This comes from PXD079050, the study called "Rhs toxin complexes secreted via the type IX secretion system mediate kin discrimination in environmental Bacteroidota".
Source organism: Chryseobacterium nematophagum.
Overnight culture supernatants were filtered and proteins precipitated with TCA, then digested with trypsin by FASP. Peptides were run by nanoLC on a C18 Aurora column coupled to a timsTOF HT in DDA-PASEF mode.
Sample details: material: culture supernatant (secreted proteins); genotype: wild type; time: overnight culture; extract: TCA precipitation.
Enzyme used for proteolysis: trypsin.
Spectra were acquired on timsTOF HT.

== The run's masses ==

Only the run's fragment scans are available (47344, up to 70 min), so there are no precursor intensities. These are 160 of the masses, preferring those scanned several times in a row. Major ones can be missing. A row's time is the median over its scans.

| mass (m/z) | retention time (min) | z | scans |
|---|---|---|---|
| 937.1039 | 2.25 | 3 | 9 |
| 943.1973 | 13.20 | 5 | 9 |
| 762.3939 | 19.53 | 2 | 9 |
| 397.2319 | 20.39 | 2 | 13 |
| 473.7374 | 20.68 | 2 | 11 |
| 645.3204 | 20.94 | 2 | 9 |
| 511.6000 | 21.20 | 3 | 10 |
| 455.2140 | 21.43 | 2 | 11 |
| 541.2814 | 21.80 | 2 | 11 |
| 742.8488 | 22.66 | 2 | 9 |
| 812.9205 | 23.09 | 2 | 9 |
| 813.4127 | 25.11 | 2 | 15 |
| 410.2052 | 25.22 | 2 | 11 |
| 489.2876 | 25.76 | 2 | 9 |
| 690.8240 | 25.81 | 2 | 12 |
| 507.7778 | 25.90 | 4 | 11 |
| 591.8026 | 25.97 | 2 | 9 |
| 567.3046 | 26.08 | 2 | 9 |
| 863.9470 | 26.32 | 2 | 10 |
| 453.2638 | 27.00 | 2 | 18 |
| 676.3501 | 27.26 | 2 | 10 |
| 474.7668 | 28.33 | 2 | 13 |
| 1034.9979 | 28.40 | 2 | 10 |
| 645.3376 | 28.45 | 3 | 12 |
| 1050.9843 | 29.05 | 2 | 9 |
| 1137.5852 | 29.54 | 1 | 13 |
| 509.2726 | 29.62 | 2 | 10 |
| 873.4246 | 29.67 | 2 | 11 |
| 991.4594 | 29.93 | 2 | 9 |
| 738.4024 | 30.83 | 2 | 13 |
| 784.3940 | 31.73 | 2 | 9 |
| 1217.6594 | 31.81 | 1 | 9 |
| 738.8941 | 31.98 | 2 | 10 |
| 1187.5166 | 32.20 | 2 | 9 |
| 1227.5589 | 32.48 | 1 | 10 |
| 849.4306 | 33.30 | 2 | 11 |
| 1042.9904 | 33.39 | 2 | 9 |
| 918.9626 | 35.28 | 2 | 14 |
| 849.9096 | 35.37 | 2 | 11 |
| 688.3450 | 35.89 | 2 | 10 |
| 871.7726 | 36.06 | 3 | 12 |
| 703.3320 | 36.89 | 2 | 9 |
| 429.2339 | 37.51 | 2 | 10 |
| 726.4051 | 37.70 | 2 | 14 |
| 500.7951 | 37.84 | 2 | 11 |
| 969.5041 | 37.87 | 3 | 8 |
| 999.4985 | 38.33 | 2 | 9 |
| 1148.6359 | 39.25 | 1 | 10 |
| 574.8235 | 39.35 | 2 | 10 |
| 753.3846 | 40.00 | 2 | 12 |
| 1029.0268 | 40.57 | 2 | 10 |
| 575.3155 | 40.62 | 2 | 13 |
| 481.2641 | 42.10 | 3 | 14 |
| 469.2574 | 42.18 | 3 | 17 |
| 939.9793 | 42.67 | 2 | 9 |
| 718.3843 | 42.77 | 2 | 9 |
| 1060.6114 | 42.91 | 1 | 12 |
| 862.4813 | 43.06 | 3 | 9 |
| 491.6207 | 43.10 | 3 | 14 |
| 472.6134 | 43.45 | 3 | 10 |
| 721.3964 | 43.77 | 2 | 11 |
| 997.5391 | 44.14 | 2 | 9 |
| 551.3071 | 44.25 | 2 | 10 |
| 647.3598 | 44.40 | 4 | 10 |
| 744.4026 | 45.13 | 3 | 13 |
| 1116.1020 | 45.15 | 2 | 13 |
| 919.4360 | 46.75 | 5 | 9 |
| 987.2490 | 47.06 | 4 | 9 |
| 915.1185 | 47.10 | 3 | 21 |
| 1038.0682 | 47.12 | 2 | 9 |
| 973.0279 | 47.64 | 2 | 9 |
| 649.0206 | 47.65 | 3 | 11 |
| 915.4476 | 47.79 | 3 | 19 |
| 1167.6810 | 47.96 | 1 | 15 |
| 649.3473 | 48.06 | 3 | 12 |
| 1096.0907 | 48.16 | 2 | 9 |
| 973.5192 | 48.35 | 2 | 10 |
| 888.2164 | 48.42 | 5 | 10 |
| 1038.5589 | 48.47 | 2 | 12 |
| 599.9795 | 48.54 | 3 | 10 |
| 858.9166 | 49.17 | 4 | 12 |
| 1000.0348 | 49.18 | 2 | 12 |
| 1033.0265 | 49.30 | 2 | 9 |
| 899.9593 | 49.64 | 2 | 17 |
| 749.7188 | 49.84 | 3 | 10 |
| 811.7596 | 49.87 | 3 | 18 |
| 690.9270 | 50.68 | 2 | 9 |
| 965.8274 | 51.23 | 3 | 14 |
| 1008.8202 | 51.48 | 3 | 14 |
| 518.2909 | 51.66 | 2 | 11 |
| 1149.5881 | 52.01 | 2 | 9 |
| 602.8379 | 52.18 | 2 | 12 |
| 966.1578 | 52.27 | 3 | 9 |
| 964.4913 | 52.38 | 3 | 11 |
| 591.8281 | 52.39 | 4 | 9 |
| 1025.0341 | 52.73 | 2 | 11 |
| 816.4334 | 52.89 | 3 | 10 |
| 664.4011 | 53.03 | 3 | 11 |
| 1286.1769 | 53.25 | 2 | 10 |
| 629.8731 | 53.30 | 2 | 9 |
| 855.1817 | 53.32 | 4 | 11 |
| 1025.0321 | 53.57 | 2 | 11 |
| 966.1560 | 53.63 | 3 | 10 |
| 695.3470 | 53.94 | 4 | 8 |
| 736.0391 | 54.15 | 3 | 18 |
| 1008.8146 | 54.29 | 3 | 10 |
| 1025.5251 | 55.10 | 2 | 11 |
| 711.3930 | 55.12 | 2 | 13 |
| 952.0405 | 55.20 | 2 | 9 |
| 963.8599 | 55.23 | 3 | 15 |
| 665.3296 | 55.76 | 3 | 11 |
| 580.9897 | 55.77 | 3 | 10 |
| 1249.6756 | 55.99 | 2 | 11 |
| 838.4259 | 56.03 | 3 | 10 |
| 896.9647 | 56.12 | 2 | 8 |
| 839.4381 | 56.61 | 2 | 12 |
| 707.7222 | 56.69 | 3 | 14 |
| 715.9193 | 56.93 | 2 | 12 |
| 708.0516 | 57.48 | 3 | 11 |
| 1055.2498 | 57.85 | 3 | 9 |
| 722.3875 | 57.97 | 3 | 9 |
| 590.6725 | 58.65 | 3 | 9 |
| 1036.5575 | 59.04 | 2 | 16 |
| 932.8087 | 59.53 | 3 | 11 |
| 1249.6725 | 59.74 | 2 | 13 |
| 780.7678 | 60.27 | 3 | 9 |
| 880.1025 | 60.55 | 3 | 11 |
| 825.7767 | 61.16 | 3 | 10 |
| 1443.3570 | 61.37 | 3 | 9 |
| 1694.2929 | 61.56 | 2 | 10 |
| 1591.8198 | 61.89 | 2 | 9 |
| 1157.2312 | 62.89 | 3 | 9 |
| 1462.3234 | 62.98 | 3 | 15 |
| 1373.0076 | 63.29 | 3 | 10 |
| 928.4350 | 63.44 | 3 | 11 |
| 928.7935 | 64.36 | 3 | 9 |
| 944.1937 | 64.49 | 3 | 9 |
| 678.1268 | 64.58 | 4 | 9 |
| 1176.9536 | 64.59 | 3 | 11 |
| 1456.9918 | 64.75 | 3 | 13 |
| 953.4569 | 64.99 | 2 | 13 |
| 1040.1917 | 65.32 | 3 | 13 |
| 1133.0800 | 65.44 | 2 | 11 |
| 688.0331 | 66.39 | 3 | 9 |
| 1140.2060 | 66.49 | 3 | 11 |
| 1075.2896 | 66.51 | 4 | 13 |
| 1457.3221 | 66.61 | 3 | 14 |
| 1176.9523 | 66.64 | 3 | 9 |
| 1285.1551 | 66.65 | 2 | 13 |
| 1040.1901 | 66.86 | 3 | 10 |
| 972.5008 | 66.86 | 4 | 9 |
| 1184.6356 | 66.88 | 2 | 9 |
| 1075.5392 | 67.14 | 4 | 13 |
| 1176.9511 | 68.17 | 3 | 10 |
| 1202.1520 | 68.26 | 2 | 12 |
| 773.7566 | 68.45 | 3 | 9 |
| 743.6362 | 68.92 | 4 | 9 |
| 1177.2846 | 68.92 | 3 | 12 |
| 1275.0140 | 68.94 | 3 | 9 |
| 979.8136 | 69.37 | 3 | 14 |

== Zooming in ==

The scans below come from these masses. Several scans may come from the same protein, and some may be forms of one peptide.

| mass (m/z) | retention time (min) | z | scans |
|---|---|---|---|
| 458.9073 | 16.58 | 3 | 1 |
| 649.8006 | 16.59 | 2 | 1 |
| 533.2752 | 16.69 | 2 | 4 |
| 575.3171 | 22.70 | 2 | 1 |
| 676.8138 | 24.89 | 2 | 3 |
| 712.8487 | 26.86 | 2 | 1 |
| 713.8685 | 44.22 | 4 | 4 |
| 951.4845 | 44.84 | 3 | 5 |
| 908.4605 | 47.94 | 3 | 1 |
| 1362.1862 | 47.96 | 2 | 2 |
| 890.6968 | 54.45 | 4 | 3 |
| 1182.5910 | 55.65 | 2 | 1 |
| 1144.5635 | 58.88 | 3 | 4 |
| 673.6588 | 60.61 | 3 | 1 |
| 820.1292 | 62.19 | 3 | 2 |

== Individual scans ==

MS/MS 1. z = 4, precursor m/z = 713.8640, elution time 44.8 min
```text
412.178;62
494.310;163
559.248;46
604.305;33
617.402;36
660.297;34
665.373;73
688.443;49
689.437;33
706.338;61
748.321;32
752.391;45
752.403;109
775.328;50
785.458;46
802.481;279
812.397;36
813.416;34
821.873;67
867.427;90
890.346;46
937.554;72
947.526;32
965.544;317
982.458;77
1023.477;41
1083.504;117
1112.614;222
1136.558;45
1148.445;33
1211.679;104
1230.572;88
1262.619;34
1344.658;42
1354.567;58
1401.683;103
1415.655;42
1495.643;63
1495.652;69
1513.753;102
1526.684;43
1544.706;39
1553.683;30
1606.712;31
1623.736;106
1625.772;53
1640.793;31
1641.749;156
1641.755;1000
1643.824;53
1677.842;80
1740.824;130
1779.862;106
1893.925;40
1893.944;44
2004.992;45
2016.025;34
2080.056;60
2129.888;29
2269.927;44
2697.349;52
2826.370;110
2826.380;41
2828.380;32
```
Candidate sequences:
1) KLVIYANYFVPQ[+0.9840]GQFTDDSGNPHIK: 95%
Assignments:
```text
412.178;62 n/a
494.310;163 y4
559.248;46 internal-PQ[+0.9840]GQF
604.305;33 n/a
617.402;36 b5
660.297;34 internal-PQ[+0.9840]GQFT
665.373;73 y6
688.443;49 b6
689.437;33 n/a
706.338;61 n/a
748.321;32 n/a
752.391;45 n/a
752.403;109 y7
775.328;50 n/a
785.458;46 b7-17
802.481;279 b7
812.397;36 n/a
813.416;34 n/a
821.873;67 n/a
867.427;90 y8
890.346;46 n/a
937.554;72 a8
947.526;32 b8-18
965.544;317 b8
982.458;77 y9
1023.477;41 n/a
1083.504;117 y10
1112.614;222 b9
1136.558;45 n/a
1148.445;33 n/a
1211.679;104 b10
1230.572;88 y11
1262.619;34 n/a
1344.658;42 b24-18(2+)
1354.567;58 n/a
1401.683;103 n/a
1415.655;42 y13
1495.643;63 n/a
1495.652;69 n/a
1513.753;102 n/a
1526.684;43 y14-18
1544.706;39 y14
1553.683;30 n/a
1606.712;31 n/a
1623.736;106 y15-18
1625.772;53 n/a
1640.793;31 n/a
1641.749;156 y15
1641.755;1000 n/a
1643.824;53 n/a
1677.842;80 n/a
1740.824;130 y16
1779.862;106 n/a
1893.925;40 n/a
1893.944;44 n/a
2004.992;45 n/a
2016.025;34 n/a
2080.056;60 n/a
2129.888;29 n/a
2269.927;44 n/a
2697.349;52 n/a
2826.370;110 n/a
2826.380;41 n/a
2828.380;32 n/a
```

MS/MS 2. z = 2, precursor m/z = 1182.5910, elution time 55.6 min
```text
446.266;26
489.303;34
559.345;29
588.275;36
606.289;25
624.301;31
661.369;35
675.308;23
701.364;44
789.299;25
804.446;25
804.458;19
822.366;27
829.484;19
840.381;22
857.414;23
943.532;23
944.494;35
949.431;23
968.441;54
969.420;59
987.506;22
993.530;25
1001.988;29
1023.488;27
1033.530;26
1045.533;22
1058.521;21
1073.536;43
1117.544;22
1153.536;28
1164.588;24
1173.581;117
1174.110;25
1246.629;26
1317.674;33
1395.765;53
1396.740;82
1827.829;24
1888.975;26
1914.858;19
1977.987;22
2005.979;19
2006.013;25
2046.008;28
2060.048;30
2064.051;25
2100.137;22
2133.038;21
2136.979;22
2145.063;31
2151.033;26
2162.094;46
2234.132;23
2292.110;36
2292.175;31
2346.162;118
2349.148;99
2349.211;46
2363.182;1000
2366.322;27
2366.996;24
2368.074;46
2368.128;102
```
Candidate sequences: no confident match

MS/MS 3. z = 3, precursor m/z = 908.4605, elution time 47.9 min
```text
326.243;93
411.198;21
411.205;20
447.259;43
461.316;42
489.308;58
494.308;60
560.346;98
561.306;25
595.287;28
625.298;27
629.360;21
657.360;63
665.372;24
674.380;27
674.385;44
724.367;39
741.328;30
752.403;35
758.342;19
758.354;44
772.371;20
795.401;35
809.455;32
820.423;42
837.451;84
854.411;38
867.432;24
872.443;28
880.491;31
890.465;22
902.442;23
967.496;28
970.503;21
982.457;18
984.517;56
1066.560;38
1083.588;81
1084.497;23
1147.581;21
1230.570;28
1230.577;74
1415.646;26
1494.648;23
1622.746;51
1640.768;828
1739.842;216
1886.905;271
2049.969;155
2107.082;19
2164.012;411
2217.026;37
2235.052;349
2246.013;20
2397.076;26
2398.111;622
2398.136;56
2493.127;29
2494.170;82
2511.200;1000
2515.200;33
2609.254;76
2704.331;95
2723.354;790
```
Compared with scan 1, this peptide measures about 129.07 Da lighter. Shared peaks include that scan's y4, y6, y7, y8, y9, y11 and y13.
Candidate sequences:
1) LVIYANYFVPQGQFTDDSGNPHIK: 99%
Assignments:
```text
326.243;93 b3
411.198;21 internal-PQGQ
411.205;20 n/a
447.259;43 internal-VIYA
461.316;42 a4
489.308;58 b4
494.308;60 y4
560.346;98 b5
561.306;25 n/a
595.287;28 n/a
625.298;27 n/a
629.360;21 n/a
657.360;63 b6-17
665.372;24 y6
674.380;27 n/a
674.385;44 b6
724.367;39 n/a
741.328;30 n/a
752.403;35 y7
758.342;19 n/a
758.354;44 n/a
772.371;20 n/a
795.401;35 n/a
809.455;32 a7
820.423;42 b7-17
837.451;84 b7
854.411;38 n/a
867.432;24 y8
872.443;28 n/a
880.491;31 n/a
890.465;22 n/a
902.442;23 parent-18(3+)
967.496;28 b8-17
970.503;21 n/a
982.457;18 y9
984.517;56 b8
1066.560;38 b9-17
1083.588;81 b9
1084.497;23 n/a
1147.581;21 n/a
1230.570;28 n/a
1230.577;74 y11
1415.646;26 y13
1494.648;23 n/a
1622.746;51 y15-18
1640.768;828 y15
1739.842;216 y16
1886.905;271 y17
2049.969;155 y18
2107.082;19 n/a
2164.012;411 y19
2217.026;37 y20-18
2235.052;349 y20
2246.013;20 n/a
2397.076;26 n/a
2398.111;622 y21
2398.136;56 n/a
2493.127;29 n/a
2494.170;82 y22-17
2511.200;1000 y22
2515.200;33 n/a
2609.254;76 n/a
2704.331;95 n/a
2723.354;790 parent
```

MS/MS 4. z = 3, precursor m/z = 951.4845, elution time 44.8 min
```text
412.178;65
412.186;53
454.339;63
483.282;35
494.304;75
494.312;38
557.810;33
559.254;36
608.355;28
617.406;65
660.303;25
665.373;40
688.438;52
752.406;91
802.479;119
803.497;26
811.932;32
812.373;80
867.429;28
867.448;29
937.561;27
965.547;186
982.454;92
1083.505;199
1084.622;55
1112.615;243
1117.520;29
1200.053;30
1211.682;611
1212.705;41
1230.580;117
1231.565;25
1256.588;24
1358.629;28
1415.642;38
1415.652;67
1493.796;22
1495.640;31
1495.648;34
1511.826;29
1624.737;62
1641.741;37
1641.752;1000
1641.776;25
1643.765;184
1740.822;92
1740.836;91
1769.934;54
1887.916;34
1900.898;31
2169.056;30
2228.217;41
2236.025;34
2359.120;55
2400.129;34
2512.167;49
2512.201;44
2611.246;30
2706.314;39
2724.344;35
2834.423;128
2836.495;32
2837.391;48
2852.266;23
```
Same neutral mass as scan 1, in a different charge state and at about the same time. Shared peaks include scan 1's y7, y8, y9, y10, y11, y13, y15 and y16.
Candidate sequences:
1) KLVIYANYFVPQ[+0.9840]GQFTDDSGNPHIK: 95%
Assignments:
```text
412.178;65 n/a
412.186;53 internal-PQ[+0.9840]GQ
454.339;63 b4
483.282;35 b8(2+)
494.304;75 n/a
494.312;38 y4
557.810;33 n/a
559.254;36 internal-PQ[+0.9840]GQF
608.355;28 y5
617.406;65 b5
660.303;25 internal-PQ[+0.9840]GQFT
665.373;40 y6
688.438;52 b6
752.406;91 y7
802.479;119 b7
803.497;26 n/a
811.932;32 b14(2+)
812.373;80 y15-18(2+)
867.429;28 y8
867.448;29 n/a
937.561;27 n/a
965.547;186 b8
982.454;92 y9
1083.505;199 y10
1084.622;55 a9
1112.615;243 b9
1117.520;29 n/a
1200.053;30 y21(2+)
1211.682;611 b10
1212.705;41 n/a
1230.580;117 y11
1231.565;25 n/a
1256.588;24 y22(2+)
1358.629;28 y12
1415.642;38 n/a
1415.652;67 y13
1493.796;22 n/a
1495.640;31 n/a
1495.648;34 n/a
1511.826;29 n/a
1624.737;62 y15-17
1641.741;37 n/a
1641.752;1000 y15
1641.776;25 n/a
1643.765;184 n/a
1740.822;92 y16
1740.836;91 n/a
1769.934;54 b15
1887.916;34 n/a
1900.898;31 n/a
2169.056;30 n/a
2228.217;41 n/a
2236.025;34 y20
2359.120;55 b21
2400.129;34 n/a
2512.167;49 y22
2512.201;44 n/a
2611.246;30 y23
2706.314;39 b24
2724.344;35 y24
2834.423;128 n/a
2836.495;32 n/a
2837.391;48 n/a
2852.266;23 n/a
```

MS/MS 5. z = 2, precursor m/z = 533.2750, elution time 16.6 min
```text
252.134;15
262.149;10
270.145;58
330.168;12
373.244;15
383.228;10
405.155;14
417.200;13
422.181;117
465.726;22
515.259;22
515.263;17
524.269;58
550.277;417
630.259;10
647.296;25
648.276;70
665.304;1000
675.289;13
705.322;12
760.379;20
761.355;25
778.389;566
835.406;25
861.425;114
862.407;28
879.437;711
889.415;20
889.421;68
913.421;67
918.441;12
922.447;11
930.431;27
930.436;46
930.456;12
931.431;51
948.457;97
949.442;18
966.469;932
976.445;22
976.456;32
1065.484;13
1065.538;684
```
Candidate sequences:
1) VSTIDKC[+57.0215]SR: 99%
Assignments:
```text
252.134;15 n/a
262.149;10 y2
270.145;58 b3-18
330.168;12 internal-TID
373.244;15 n/a
383.228;10 b4-18
405.155;14 y3-17
417.200;13 internal-STID
422.181;117 y3
465.726;22 n/a
515.259;22 n/a
515.263;17 n/a
524.269;58 parent-18(2+)
550.277;417 y4
630.259;10 n/a
647.296;25 y5-18
648.276;70 y5-17
665.304;1000 y5
675.289;13 n/a
705.322;12 n/a
760.379;20 y6-18
761.355;25 y6-17
778.389;566 y6
835.406;25 n/a
861.425;114 y7-18
862.407;28 y7-17
879.437;711 y7
889.415;20 n/a
889.421;68 n/a
913.421;67 n/a
918.441;12 n/a
922.447;11 n/a
930.431;27 n/a
930.436;46 n/a
930.456;12 n/a
931.431;51 n/a
948.457;97 y8-18
949.442;18 y8-17
966.469;932 y8
976.445;22 n/a
976.456;32 n/a
1065.484;13 n/a
1065.538;684 parent
```

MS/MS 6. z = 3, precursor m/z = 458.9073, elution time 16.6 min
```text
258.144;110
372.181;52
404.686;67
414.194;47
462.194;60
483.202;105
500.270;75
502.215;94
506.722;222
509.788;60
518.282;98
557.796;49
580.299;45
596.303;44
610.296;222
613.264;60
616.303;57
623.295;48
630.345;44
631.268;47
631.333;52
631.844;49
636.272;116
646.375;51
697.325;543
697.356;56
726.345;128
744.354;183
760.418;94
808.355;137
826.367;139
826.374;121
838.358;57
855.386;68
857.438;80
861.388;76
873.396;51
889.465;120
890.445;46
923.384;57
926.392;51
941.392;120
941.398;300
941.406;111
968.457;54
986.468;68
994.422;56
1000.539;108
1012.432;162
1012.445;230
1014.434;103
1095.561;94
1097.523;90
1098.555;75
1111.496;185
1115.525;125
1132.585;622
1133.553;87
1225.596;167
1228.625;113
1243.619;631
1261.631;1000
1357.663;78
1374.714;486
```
Candidate sequences:
1) IEDKENKEIEK: 99%
Assignments:
```text
258.144;110 y2-18
372.181;52 n/a
404.686;67 n/a
414.194;47 n/a
462.194;60 n/a
483.202;105 n/a
500.270;75 y4-18
502.215;94 internal-EDKE
506.722;222 n/a
509.788;60 n/a
518.282;98 y4
557.796;49 y9-18(2+)
580.299;45 n/a
596.303;44 n/a
610.296;222 n/a
613.264;60 n/a
616.303;57 n/a
623.295;48 n/a
630.345;44 n/a
631.268;47 n/a
631.333;52 n/a
631.844;49 n/a
636.272;116 n/a
646.375;51 y5
697.325;543 n/a
697.356;56 n/a
726.345;128 n/a
744.354;183 n/a
760.418;94 y6
808.355;137 n/a
826.367;139 n/a
826.374;121 n/a
838.358;57 n/a
855.386;68 n/a
857.438;80 b7
861.388;76 n/a
873.396;51 n/a
889.465;120 y7
890.445;46 n/a
923.384;57 n/a
926.392;51 n/a
941.392;120 n/a
941.398;300 n/a
941.406;111 n/a
968.457;54 b8-18
986.468;68 b8
994.422;56 n/a
1000.539;108 y8-17
1012.432;162 n/a
1012.445;230 n/a
1014.434;103 n/a
1095.561;94 n/a
1097.523;90 n/a
1098.555;75 n/a
1111.496;185 n/a
1115.525;125 n/a
1132.585;622 y9
1133.553;87 n/a
1225.596;167 n/a
1228.625;113 b10
1243.619;631 y10-18
1261.631;1000 y10
1357.663;78 n/a
1374.714;486 parent
```

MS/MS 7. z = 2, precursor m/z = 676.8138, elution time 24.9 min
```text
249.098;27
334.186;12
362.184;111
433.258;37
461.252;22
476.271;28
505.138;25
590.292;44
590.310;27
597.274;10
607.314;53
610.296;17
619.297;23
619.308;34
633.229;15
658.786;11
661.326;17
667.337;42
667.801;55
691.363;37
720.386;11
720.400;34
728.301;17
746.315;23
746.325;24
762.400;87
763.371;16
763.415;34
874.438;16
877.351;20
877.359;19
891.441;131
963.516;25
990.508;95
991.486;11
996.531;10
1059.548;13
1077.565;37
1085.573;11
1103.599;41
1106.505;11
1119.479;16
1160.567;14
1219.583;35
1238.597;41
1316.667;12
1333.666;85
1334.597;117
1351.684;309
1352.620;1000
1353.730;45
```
Candidate sequences:
1) DC[+57.0215]NDKIMLESK: 99%
Assignments:
```text
249.098;27 n/a
334.186;12 n/a
362.184;111 n/a
433.258;37 n/a
461.252;22 n/a
476.271;28 y4
505.138;25 b4
590.292;44 y5-17
590.310;27 n/a
597.274;10 n/a
607.314;53 y5
610.296;17 y10-18(2+)
619.297;23 y10(2+)
619.308;34 n/a
633.229;15 b5
658.786;11 n/a
661.326;17 n/a
667.337;42 n/a
667.801;55 parent-18(2+)
691.363;37 n/a
720.386;11 n/a
720.400;34 y6
728.301;17 b6-18
746.315;23 b6
746.325;24 n/a
762.400;87 n/a
763.371;16 n/a
763.415;34 n/a
874.438;16 n/a
877.351;20 b7
877.359;19 n/a
891.441;131 n/a
963.516;25 y8
990.508;95 n/a
991.486;11 n/a
996.531;10 n/a
1059.548;13 y9-18
1077.565;37 y9
1085.573;11 n/a
1103.599;41 n/a
1106.505;11 n/a
1119.479;16 b9
1160.567;14 n/a
1219.583;35 y10-18
1238.597;41 n/a
1316.667;12 n/a
1333.666;85 n/a
1334.597;117 n/a
1351.684;309 n/a
1352.620;1000 parent
1353.730;45 n/a
```

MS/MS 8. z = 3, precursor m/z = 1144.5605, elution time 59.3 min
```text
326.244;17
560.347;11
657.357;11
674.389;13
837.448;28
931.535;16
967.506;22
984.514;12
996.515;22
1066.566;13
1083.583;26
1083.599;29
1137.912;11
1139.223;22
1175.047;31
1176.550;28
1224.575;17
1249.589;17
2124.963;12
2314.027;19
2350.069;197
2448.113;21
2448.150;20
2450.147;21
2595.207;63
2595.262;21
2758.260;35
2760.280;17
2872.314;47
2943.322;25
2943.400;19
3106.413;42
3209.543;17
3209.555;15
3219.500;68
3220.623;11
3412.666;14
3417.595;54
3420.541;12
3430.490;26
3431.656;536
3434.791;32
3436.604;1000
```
Compared with scan 3, this peptide measures about 708.30 Da heavier. The peaks in common include scan 3's b3, b5, b6, b7, b8 and b9. Shifted by that mass: scan 3's y16 to 2448.150 (y22 here), y17 to 2595.207 (y23 here), y18 to 2758.260 (y24 here), y19 to 2872.314 (y25 here), y20 to 2943.322 (y26 here).
Candidate sequences:
1) LVIYANYFVPQGQFTDDSGNPHIKEEFVGF: 90%
Assignments:
```text
326.244;17 b3
560.347;11 b5
657.357;11 b6-17
674.389;13 b6
837.448;28 b7
931.535;16 n/a
967.506;22 n/a
984.514;12 b8
996.515;22 n/a
1066.566;13 b9-17
1083.583;26 b9
1083.599;29 n/a
1137.912;11 n/a
1139.223;22 n/a
1175.047;31 y21(2+)
1176.550;28 n/a
1224.575;17 y22(2+)
1249.589;17 n/a
2124.963;12 n/a
2314.027;19 n/a
2350.069;197 n/a
2448.113;21 n/a
2448.150;20 y22
2450.147;21 n/a
2595.207;63 y23
2595.262;21 n/a
2758.260;35 y24
2760.280;17 n/a
2872.314;47 y25
2943.322;25 y26
2943.400;19 n/a
3106.413;42 y27
3209.543;17 n/a
3209.555;15 b28
3219.500;68 y28
3220.623;11 n/a
3412.666;14 n/a
3417.595;54 n/a
3420.541;12 n/a
3430.490;26 n/a
3431.656;536 parent
3434.791;32 n/a
3436.604;1000 n/a
```

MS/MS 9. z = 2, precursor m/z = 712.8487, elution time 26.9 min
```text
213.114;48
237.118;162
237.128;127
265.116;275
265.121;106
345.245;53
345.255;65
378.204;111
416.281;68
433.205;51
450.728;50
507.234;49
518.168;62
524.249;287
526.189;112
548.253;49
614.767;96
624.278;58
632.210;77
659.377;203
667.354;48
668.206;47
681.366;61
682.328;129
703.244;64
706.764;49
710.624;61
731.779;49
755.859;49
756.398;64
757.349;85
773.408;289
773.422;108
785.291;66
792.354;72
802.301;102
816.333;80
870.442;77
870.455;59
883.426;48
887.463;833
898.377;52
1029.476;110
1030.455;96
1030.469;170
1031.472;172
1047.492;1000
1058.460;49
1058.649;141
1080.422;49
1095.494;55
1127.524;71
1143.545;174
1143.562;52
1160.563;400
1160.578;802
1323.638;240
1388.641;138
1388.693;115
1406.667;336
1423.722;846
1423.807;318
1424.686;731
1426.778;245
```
Candidate sequences:
1) TYLC[+57.0215]NNENAVVK: 99%
Assignments:
```text
213.114;48 n/a
237.118;162 n/a
237.128;127 a2
265.116;275 n/a
265.121;106 b2
345.245;53 y3
345.255;65 n/a
378.204;111 b3
416.281;68 y4
433.205;51 n/a
450.728;50 n/a
507.234;49 n/a
518.168;62 internal-C[+57.0215]NNE
524.249;287 y9(2+)
526.189;112 n/a
548.253;49 n/a
614.767;96 n/a
624.278;58 n/a
632.210;77 n/a
659.377;203 y6
667.354;48 n/a
668.206;47 n/a
681.366;61 n/a
682.328;129 n/a
703.244;64 n/a
706.764;49 n/a
710.624;61 n/a
731.779;49 n/a
755.859;49 n/a
756.398;64 y7-17
757.349;85 n/a
773.408;289 y7
773.422;108 n/a
785.291;66 n/a
792.354;72 n/a
802.301;102 n/a
816.333;80 n/a
870.442;77 y8-17
870.455;59 n/a
883.426;48 n/a
887.463;833 y8
898.377;52 n/a
1029.476;110 y9-18
1030.455;96 n/a
1030.469;170 y9-17
1031.472;172 y9-17+i
1047.492;1000 y9
1058.460;49 n/a
1058.649;141 n/a
1080.422;49 b9
1095.494;55 n/a
1127.524;71 n/a
1143.545;174 y10-17
1143.562;52 n/a
1160.563;400 n/a
1160.578;802 y10
1323.638;240 y11
1388.641;138 n/a
1388.693;115 n/a
1406.667;336 n/a
1423.722;846 n/a
1423.807;318 n/a
1424.686;731 parent
1426.778;245 n/a
```

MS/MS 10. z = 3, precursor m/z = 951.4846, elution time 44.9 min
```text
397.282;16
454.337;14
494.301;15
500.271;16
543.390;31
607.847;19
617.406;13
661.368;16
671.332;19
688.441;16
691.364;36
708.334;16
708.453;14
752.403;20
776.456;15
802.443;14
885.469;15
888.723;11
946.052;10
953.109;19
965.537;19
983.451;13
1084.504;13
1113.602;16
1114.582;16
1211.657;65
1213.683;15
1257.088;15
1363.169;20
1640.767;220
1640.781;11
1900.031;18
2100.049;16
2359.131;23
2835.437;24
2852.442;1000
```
The same precursor as scan 4 and at about the same time. A modification may sit on another residue here, which would move the fragments between the two sites. The peaks in common include scan 4's b4, b5, b6, b21 and y7.
Candidate sequences:
1) KLVIYAN[+0.9840]YFVPQGQFTDDSGNPHIK: 65%
2) KLVIYANYFVPQGQFTDDSGNPHIK selected as M+1: 5%
Assignments (first sequence):
```text
397.282;16 n/a
454.337;14 b4
494.301;15 n/a
500.271;16 n/a
543.390;31 n/a
607.847;19 n/a
617.406;13 b5
661.368;16 n/a
671.332;19 n/a
688.441;16 b6
691.364;36 n/a
708.334;16 y13(2+)
708.453;14 n/a
752.403;20 y7
776.456;15 n/a
802.443;14 n/a
885.469;15 b15(2+)
888.723;11 n/a
946.052;10 n/a
953.109;19 n/a
965.537;19 n/a
983.451;13 n/a
1084.504;13 n/a
1113.602;16 b9
1114.582;16 n/a
1211.657;65 n/a
1213.683;15 n/a
1257.088;15 n/a
1363.169;20 n/a
1640.767;220 y15
1640.781;11 n/a
1900.031;18 n/a
2100.049;16 n/a
2359.131;23 b21
2835.437;24 n/a
2852.442;1000 parent
```

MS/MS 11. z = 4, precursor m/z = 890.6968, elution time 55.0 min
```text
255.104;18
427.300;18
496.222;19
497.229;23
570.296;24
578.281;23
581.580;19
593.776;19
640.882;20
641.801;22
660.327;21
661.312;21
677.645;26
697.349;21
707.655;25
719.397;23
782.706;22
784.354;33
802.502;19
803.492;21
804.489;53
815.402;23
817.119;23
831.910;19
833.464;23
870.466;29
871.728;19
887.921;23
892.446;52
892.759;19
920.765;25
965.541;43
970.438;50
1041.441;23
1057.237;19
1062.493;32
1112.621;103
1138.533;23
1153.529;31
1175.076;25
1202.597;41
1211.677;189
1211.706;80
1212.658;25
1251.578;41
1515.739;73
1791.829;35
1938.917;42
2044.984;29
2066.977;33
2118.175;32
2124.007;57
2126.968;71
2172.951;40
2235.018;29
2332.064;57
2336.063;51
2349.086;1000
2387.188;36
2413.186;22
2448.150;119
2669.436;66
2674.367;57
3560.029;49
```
Against scan 8, the neutral mass is about 128.10 Da heavier. Shared peaks include that scan's y22. Moved by the same mass: scan 8's b6 to 802.502 (b7 here), b7 to 965.541 (b8 here), b8 to 1112.621 (b9 here), b9 to 1211.677 (b10 here).
Candidate sequences:
1) KLVIYANYFVPQGQFTDDSGNPHIKEEFVGF: 90%
Assignments:
```text
255.104;18 n/a
427.300;18 n/a
496.222;19 internal-ANYF
497.229;23 n/a
570.296;24 n/a
578.281;23 n/a
581.580;19 n/a
593.776;19 n/a
640.882;20 n/a
641.801;22 n/a
660.327;21 n/a
661.312;21 n/a
677.645;26 n/a
697.349;21 n/a
707.655;25 n/a
719.397;23 n/a
782.706;22 n/a
784.354;33 n/a
802.502;19 b7
803.492;21 n/a
804.489;53 n/a
815.402;23 n/a
817.119;23 n/a
831.910;19 n/a
833.464;23 n/a
870.466;29 n/a
871.728;19 n/a
887.921;23 y16-17(2+)
892.446;52 n/a
892.759;19 n/a
920.765;25 n/a
965.541;43 b8
970.438;50 n/a
1041.441;23 n/a
1057.237;19 n/a
1062.493;32 y19(2+)
1112.621;103 b9
1138.533;23 n/a
1153.529;31 n/a
1175.076;25 n/a
1202.597;41 y10
1211.677;189 b10
1211.706;80 n/a
1212.658;25 n/a
1251.578;41 n/a
1515.739;73 n/a
1791.829;35 y16
1938.917;42 y17
2044.984;29 n/a
2066.977;33 y18
2118.175;32 n/a
2124.007;57 y19
2126.968;71 n/a
2172.951;40 n/a
2235.018;29 y20-17
2332.064;57 y21-17
2336.063;51 n/a
2349.086;1000 y21
2387.188;36 n/a
2413.186;22 n/a
2448.150;119 y22
2669.436;66 n/a
2674.367;57 n/a
3560.029;49 n/a
```

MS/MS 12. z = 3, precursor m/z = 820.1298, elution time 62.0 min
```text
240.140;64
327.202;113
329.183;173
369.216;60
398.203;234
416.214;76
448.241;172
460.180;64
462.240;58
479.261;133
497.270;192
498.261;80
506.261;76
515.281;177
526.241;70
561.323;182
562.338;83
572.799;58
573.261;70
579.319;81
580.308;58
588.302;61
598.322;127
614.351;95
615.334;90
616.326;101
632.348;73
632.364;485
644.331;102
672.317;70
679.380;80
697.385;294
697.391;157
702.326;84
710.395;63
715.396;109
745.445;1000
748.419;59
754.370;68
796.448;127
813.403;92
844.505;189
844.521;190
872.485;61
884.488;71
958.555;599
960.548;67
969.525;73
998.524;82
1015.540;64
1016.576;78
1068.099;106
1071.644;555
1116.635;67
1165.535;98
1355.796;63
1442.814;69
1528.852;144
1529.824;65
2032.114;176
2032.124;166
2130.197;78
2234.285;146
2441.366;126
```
Candidate sequences: unidentified
Some peaks fit a peptide that may have been co-isolated: SIQSVTVVNSSGGGILNVLALTAEK [z=3] - b3 329.183, b4 416.214, y4 448.241, b5 515.281, y5 561.323, b6 616.326, y6 632.364, b7 715.396, y7 745.445, y9 958.555, b10 1015.540, y10 1071.644, y14 1355.796, y15 1442.814

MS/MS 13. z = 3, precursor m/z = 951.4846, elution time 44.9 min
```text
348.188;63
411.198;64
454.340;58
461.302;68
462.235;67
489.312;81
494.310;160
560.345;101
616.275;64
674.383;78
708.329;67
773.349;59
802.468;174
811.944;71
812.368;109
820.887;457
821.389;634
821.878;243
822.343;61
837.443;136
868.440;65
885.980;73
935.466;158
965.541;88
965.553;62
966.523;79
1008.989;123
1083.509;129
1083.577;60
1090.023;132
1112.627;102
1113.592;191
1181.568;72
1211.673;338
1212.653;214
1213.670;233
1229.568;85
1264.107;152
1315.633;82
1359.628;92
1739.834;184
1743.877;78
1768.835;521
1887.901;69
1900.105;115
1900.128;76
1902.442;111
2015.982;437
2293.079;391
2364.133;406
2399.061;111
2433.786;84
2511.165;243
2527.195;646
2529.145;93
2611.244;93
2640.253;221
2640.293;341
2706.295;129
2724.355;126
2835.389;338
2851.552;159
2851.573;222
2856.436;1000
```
Candidate sequences:
1) KLVIYANYFVPQGQFTDDSGNPHIK selected as M+1: 30%
2) KLVIYAN[+0.9840]YFVPQGQFTDDSGNPHIK: 25%
3) KLVIYANYFVPQ[+0.9840]GQFTDDSGNPHIK: 10%
Assignments (first sequence):
```text
348.188;63 n/a
411.198;64 n/a
454.340;58 b4
461.302;68 n/a
462.235;67 n/a
489.312;81 n/a
494.310;160 y4
560.345;101 n/a
616.275;64 n/a
674.383;78 n/a
708.329;67 y13(2+)
773.349;59 n/a
802.468;174 b7
811.944;71 n/a
812.368;109 y15-17(2+)
820.887;457 y15(2+)
821.389;634 y15(2+)+i
821.878;243 n/a
822.343;61 n/a
837.443;136 n/a
868.440;65 n/a
885.980;73 n/a
935.466;158 n/a
965.541;88 b8
965.553;62 n/a
966.523;79 n/a
1008.989;123 n/a
1083.509;129 y10
1083.577;60 n/a
1090.023;132 n/a
1112.627;102 b9
1113.592;191 n/a
1181.568;72 n/a
1211.673;338 b10
1212.653;214 n/a
1213.670;233 n/a
1229.568;85 n/a
1264.107;152 n/a
1315.633;82 n/a
1359.628;92 n/a
1739.834;184 y16
1743.877;78 n/a
1768.835;521 n/a
1887.901;69 n/a
1900.105;115 n/a
1900.128;76 n/a
1902.442;111 n/a
2015.982;437 n/a
2293.079;391 n/a
2364.133;406 n/a
2399.061;111 n/a
2433.786;84 n/a
2511.165;243 y22
2527.195;646 n/a
2529.145;93 n/a
2611.244;93 n/a
2640.253;221 n/a
2640.293;341 n/a
2706.295;129 y24-17
2724.355;126 n/a
2835.389;338 n/a
2851.552;159 n/a
2851.573;222 n/a
2856.436;1000 n/a
```

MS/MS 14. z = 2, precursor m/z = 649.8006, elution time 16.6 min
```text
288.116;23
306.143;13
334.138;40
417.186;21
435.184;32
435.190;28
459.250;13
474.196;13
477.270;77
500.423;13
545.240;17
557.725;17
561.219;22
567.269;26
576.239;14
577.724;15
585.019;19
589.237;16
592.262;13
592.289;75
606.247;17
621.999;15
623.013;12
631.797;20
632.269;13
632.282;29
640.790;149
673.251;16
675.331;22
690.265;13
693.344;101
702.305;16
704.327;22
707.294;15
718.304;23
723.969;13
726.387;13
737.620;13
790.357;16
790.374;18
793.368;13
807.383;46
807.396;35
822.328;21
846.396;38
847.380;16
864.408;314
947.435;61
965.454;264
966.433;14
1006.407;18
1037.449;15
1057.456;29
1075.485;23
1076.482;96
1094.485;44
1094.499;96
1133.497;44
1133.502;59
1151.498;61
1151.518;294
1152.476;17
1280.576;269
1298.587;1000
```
Candidate sequences:
1) FGETGNTDSKDK: 99%
Assignments:
```text
288.116;23 n/a
306.143;13 a3
334.138;40 b3
417.186;21 n/a
435.184;32 n/a
435.190;28 b4
459.250;13 y4-18
474.196;13 b5-18
477.270;77 y4
500.423;13 n/a
545.240;17 n/a
557.725;17 n/a
561.219;22 n/a
567.269;26 n/a
576.239;14 n/a
577.724;15 n/a
585.019;19 n/a
589.237;16 b6-17
592.262;13 n/a
592.289;75 y5
606.247;17 b6
621.999;15 n/a
623.013;12 n/a
631.797;20 n/a
632.269;13 n/a
632.282;29 n/a
640.790;149 parent-18(2+)
673.251;16 n/a
675.331;22 y6-18
690.265;13 b7-17
693.344;101 y6
702.305;16 n/a
704.327;22 n/a
707.294;15 b7
718.304;23 n/a
723.969;13 n/a
726.387;13 n/a
737.620;13 n/a
790.357;16 y7-17
790.374;18 n/a
793.368;13 n/a
807.383;46 y7
807.396;35 n/a
822.328;21 b8
846.396;38 y8-18
847.380;16 y8-17
864.408;314 y8
947.435;61 y9-18
965.454;264 y9
966.433;14 n/a
1006.407;18 n/a
1037.449;15 b10
1057.456;29 n/a
1075.485;23 n/a
1076.482;96 y10-18
1094.485;44 n/a
1094.499;96 y10
1133.497;44 n/a
1133.502;59 y11-18
1151.498;61 n/a
1151.518;294 y11
1152.476;17 b11
1280.576;269 n/a
1298.587;1000 parent
```

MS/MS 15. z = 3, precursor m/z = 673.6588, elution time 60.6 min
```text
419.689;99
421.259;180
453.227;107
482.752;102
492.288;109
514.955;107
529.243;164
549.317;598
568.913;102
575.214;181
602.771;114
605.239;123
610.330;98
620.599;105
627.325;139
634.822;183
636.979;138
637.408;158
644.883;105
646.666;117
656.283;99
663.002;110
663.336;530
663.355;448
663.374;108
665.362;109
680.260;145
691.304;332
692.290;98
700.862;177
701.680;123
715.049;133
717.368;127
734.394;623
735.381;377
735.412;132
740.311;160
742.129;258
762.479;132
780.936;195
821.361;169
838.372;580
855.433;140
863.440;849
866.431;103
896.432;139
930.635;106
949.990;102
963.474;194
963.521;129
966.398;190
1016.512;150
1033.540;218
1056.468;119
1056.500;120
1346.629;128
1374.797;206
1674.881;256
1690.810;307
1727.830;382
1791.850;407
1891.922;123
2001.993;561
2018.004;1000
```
Candidate sequences: unknown
Some peaks fit a peptide that may have been co-isolated: NDAYQVFFAVEANGAFVR [z=3] - y3 421.259, y5 549.317, y6 663.355, b6 691.304, y7 734.394, b7 838.372, y8 863.440, y10 1033.540

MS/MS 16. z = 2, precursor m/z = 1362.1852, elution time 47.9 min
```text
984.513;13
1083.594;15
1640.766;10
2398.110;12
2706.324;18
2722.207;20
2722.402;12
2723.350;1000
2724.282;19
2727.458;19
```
The same neutral mass as scan 3, in a different charge state and at about the same time. Shared peaks include that scan's b8, b9, y15 and y21.
Candidate sequences:
1) LVIYANYFVPQGQFTDDSGNPHIK: 60%
Assignments:
```text
984.513;13 b8
1083.594;15 b9
1640.766;10 y15
2398.110;12 y21
2706.324;18 n/a
2722.207;20 n/a
2722.402;12 n/a
2723.350;1000 parent
2724.282;19 n/a
2727.458;19 n/a
```

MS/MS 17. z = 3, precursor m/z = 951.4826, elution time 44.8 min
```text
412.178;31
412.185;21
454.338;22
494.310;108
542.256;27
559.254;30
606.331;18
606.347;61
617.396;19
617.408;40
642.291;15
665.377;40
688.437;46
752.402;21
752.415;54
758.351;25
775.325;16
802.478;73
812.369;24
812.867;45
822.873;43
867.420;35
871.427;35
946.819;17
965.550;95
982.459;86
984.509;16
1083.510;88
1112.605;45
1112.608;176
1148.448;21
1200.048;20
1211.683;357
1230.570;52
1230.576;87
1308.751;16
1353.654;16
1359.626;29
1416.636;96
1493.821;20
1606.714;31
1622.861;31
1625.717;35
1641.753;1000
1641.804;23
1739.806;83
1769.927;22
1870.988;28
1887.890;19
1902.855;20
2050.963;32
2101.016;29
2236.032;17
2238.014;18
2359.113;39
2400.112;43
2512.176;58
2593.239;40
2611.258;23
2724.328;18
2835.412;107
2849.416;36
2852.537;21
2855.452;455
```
Same neutral mass as scan 1, at another charge and at about the same time. A modification may sit on another residue here, which would move the fragments between the two sites. The peaks in common include that scan's y4, y6, y7, y8, y9, y10, y11 and y15.
Candidate sequences:
1) KLVIYANYFVPQGQ[+0.9840]FTDDSGNPHIK: 99%
Assignments:
```text
412.178;31 n/a
412.185;21 internal-PQGQ[+0.9840]
454.338;22 b4
494.310;108 y4
542.256;27 y10(2+)
559.254;30 internal-PQGQ[+0.9840]F
606.331;18 n/a
606.347;61 b10(2+)
617.396;19 b5
617.408;40 n/a
642.291;15 n/a
665.377;40 y6
688.437;46 b6
752.402;21 y7
752.415;54 n/a
758.351;25 n/a
775.325;16 n/a
802.478;73 b7
812.369;24 y15-18(2+)
812.867;45 y15-17(2+)
822.873;43 n/a
867.420;35 y8
871.427;35 n/a
946.819;17 n/a
965.550;95 b8
982.459;86 y9
984.509;16 b17-18(2+)
1083.510;88 y10
1112.605;45 n/a
1112.608;176 b9
1148.448;21 n/a
1200.048;20 y21(2+)
1211.683;357 b10
1230.570;52 n/a
1230.576;87 y11
1308.751;16 b11
1353.654;16 b24(2+)
1359.626;29 y12
1416.636;96 y13
1493.821;20 b13
1606.714;31 n/a
1622.861;31 b14
1625.717;35 n/a
1641.753;1000 y15
1641.804;23 n/a
1739.806;83 n/a
1769.927;22 b15
1870.988;28 b16
1887.890;19 y17
1902.855;20 n/a
2050.963;32 y18
2101.016;29 b18
2236.032;17 y20
2238.014;18 n/a
2359.113;39 b21
2400.112;43 n/a
2512.176;58 y22
2593.239;40 b23
2611.258;23 y23
2724.328;18 y24
2835.412;107 n/a
2849.416;36 n/a
2852.537;21 n/a
2855.452;455 n/a
```

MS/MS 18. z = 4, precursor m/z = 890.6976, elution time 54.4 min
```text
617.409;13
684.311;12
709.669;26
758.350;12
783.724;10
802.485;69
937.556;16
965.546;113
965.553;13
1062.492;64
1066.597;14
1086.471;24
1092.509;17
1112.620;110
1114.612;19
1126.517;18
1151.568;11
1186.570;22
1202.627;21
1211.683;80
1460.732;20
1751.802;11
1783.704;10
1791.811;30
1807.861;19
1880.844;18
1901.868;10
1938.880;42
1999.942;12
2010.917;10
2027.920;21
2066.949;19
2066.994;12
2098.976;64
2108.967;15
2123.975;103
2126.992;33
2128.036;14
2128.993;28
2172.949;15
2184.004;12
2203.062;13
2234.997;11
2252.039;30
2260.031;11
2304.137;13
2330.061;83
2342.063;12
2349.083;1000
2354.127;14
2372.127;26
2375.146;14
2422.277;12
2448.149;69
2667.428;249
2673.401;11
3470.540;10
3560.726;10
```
The same precursor as scan 11. The peaks in common include scan 11's b10, y16, y17, y18, y19, y19(2+), y21 and y22.
Candidate sequences:
1) KLVIYANYFVPQGQFTDDSGNPHIKEEFVGF: 90%
Assignments:
```text
617.409;13 b5
684.311;12 n/a
709.669;26 n/a
758.350;12 n/a
783.724;10 n/a
802.485;69 b7
937.556;16 a8
965.546;113 b8
965.553;13 n/a
1062.492;64 y19(2+)
1066.597;14 n/a
1086.471;24 n/a
1092.509;17 n/a
1112.620;110 b9
1114.612;19 n/a
1126.517;18 y20(2+)
1151.568;11 n/a
1186.570;22 n/a
1202.627;21 y10
1211.683;80 b10
1460.732;20 y13
1751.802;11 n/a
1783.704;10 n/a
1791.811;30 y16
1807.861;19 n/a
1880.844;18 n/a
1901.868;10 n/a
1938.880;42 y17
1999.942;12 n/a
2010.917;10 n/a
2027.920;21 n/a
2066.949;19 y18
2066.994;12 n/a
2098.976;64 n/a
2108.967;15 n/a
2123.975;103 y19
2126.992;33 n/a
2128.036;14 n/a
2128.993;28 n/a
2172.949;15 n/a
2184.004;12 n/a
2203.062;13 n/a
2234.997;11 y20-17
2252.039;30 y20
2260.031;11 n/a
2304.137;13 n/a
2330.061;83 n/a
2342.063;12 n/a
2349.083;1000 y21
2354.127;14 n/a
2372.127;26 n/a
2375.146;14 n/a
2422.277;12 n/a
2448.149;69 y22
2667.428;249 n/a
2673.401;11 n/a
3470.540;10 n/a
3560.726;10 n/a
```

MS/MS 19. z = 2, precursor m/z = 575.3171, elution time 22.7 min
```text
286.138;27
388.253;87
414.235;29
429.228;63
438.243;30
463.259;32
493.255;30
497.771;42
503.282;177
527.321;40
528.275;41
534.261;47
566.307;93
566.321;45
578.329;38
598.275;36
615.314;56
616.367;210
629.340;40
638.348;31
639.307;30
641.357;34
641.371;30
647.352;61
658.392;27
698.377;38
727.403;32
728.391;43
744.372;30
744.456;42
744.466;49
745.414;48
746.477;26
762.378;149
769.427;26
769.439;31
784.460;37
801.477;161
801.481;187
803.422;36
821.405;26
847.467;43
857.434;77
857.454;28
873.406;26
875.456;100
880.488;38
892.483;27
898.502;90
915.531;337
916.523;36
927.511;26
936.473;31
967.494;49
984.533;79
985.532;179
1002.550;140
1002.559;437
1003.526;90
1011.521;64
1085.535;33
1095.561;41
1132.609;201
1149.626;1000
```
Candidate sequences:
1) FSNGKIDLQK: 99%
Assignments:
```text
286.138;27 n/a
388.253;87 y3
414.235;29 internal-GKID
429.228;63 b8-18(2+)
438.243;30 b8(2+)
463.259;32 n/a
493.255;30 b9-18(2+)
497.771;42 n/a
503.282;177 y4
527.321;40 n/a
528.275;41 n/a
534.261;47 b5
566.307;93 parent-18(2+)
566.321;45 n/a
578.329;38 n/a
598.275;36 n/a
615.314;56 n/a
616.367;210 y5
629.340;40 b6-18
638.348;31 n/a
639.307;30 n/a
641.357;34 n/a
641.371;30 n/a
647.352;61 b6
658.392;27 n/a
698.377;38 n/a
727.403;32 n/a
728.391;43 n/a
744.372;30 b7-18
744.456;42 n/a
744.466;49 y6
745.414;48 n/a
746.477;26 n/a
762.378;149 b7
769.427;26 n/a
769.439;31 n/a
784.460;37 y7-17
801.477;161 n/a
801.481;187 y7
803.422;36 n/a
821.405;26 n/a
847.467;43 a8
857.434;77 n/a
857.454;28 b8-18
873.406;26 n/a
875.456;100 b8
880.488;38 n/a
892.483;27 n/a
898.502;90 y8-17
915.531;337 y8
916.523;36 n/a
927.511;26 n/a
936.473;31 n/a
967.494;49 n/a
984.533;79 y9-18
985.532;179 y9-17
1002.550;140 n/a
1002.559;437 y9
1003.526;90 b9
1011.521;64 n/a
1085.535;33 n/a
1095.561;41 n/a
1132.609;201 n/a
1149.626;1000 parent
```

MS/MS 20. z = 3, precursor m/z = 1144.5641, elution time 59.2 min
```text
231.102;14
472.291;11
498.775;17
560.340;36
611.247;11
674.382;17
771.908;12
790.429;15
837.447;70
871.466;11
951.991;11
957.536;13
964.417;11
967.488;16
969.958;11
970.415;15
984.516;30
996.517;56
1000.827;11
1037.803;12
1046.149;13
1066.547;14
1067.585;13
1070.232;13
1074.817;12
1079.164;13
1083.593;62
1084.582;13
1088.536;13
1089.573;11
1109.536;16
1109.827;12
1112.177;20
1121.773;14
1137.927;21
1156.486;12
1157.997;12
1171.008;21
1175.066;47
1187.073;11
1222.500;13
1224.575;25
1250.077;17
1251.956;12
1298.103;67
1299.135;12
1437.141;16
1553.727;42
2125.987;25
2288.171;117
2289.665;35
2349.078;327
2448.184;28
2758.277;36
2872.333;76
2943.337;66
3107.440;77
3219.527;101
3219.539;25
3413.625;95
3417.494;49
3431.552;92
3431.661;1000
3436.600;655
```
The same precursor as scan 8 and at about the same time. The peaks in common include that scan's b9, y21(2+), y22, y22(2+), y24, y25, y26 and y28.
Candidate sequences:
1) LVIYANYFVPQGQFTDDSGNPHIKEEFVGF: 90%
Assignments:
```text
231.102;14 n/a
472.291;11 n/a
498.775;17 n/a
560.340;36 b5
611.247;11 n/a
674.382;17 b6
771.908;12 n/a
790.429;15 n/a
837.447;70 b7
871.466;11 n/a
951.991;11 n/a
957.536;13 n/a
964.417;11 n/a
967.488;16 b8-17
969.958;11 y17(2+)
970.415;15 n/a
984.516;30 b8
996.517;56 n/a
1000.827;11 n/a
1037.803;12 n/a
1046.149;13 n/a
1066.547;14 b9-17
1067.585;13 n/a
1070.232;13 n/a
1074.817;12 n/a
1079.164;13 n/a
1083.593;62 b9
1084.582;13 n/a
1088.536;13 y9-17
1089.573;11 n/a
1109.536;16 n/a
1109.827;12 n/a
1112.177;20 n/a
1121.773;14 n/a
1137.927;21 n/a
1156.486;12 n/a
1157.997;12 n/a
1171.008;21 n/a
1175.066;47 y21(2+)
1187.073;11 n/a
1222.500;13 n/a
1224.575;25 y22(2+)
1250.077;17 n/a
1251.956;12 n/a
1298.103;67 y23(2+)
1299.135;12 n/a
1437.141;16 n/a
1553.727;42 y27(2+)
2125.987;25 n/a
2288.171;117 n/a
2289.665;35 n/a
2349.078;327 y21
2448.184;28 y22
2758.277;36 y24
2872.333;76 y25
2943.337;66 y26
3107.440;77 n/a
3219.527;101 y28
3219.539;25 n/a
3413.625;95 n/a
3417.494;49 n/a
3431.552;92 n/a
3431.661;1000 parent
3436.600;655 n/a
```

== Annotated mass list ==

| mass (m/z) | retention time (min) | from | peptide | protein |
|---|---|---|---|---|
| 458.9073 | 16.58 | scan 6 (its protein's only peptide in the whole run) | IEDKENKEIEK | glyQS (rests on one peptide) |
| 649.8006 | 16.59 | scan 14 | FGETGNTDSKDK | PKD domain-containing protein (A0A3M7LBM7) |
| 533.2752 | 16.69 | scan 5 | VSTIDKC[+57.0215]SR | DUF4843 domain-containing protein (A0A3M7LHJ0) |
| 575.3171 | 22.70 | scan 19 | FSNGKIDLQK | Uncharacterized protein (A0A3M7LCN5) |
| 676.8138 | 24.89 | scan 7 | DC[+57.0215]NDKIMLESK | Uncharacterized protein (A0A3M7LCN5) |
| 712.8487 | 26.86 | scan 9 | TYLC[+57.0215]NNENAVVK | PKD domain-containing protein (A0A3M7LBM7) |
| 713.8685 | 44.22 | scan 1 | KLVIYANYFVPQ[+0.9840]GQFTDDSGNPHIK | DUF4843 domain-containing protein (A0A3M7LHJ0) |
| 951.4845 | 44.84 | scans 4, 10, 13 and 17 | KLVIYANYFVPQGQ[+0.9840]FTDDSGNPHIK | DUF4843 domain-containing protein (A0A3M7LHJ0) |
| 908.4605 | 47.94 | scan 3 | LVIYANYFVPQGQFTDDSGNPHIK | DUF4843 domain-containing protein (A0A3M7LHJ0) |
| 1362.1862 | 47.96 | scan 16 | LVIYANYFVPQGQFTDDSGNPHIK (uncertain) | DUF4843 domain-containing protein (A0A3M7LHJ0), if the peptide is right |
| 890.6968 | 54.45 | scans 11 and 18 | KLVIYANYFVPQGQFTDDSGNPHIKEEFVGF | DUF4843 domain-containing protein (A0A3M7LHJ0) |
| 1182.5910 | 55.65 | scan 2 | unknown | - |
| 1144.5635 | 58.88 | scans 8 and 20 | LVIYANYFVPQGQFTDDSGNPHIKEEFVGF | DUF4843 domain-containing protein (A0A3M7LHJ0) |
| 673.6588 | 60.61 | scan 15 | unknown | - |
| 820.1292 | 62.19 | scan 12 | unknown | - |

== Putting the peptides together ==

- Scans 1, 3, 4, 5, 8, 11, 17, 18 and 20: 5 peptides of DUF4843 domain-containing protein (D1632_03605, A0A3M7LHJ0). These scans cover residues 235-274 of its 274 residues. Scans 10, 13 and 16 may belong here too.
- Scans 7 and 19: 2 peptides of Uncharacterized protein (D1632_04940, A0A3M7LCN5). These scans cover residues 98-108 and 176-185 of its 254 residues.
- Scans 9 and 14: 2 peptides of PKD domain-containing protein (D1632_14935, A0A3M7LBM7). These scans cover residues 155-166 and 245-256 of its 303 residues.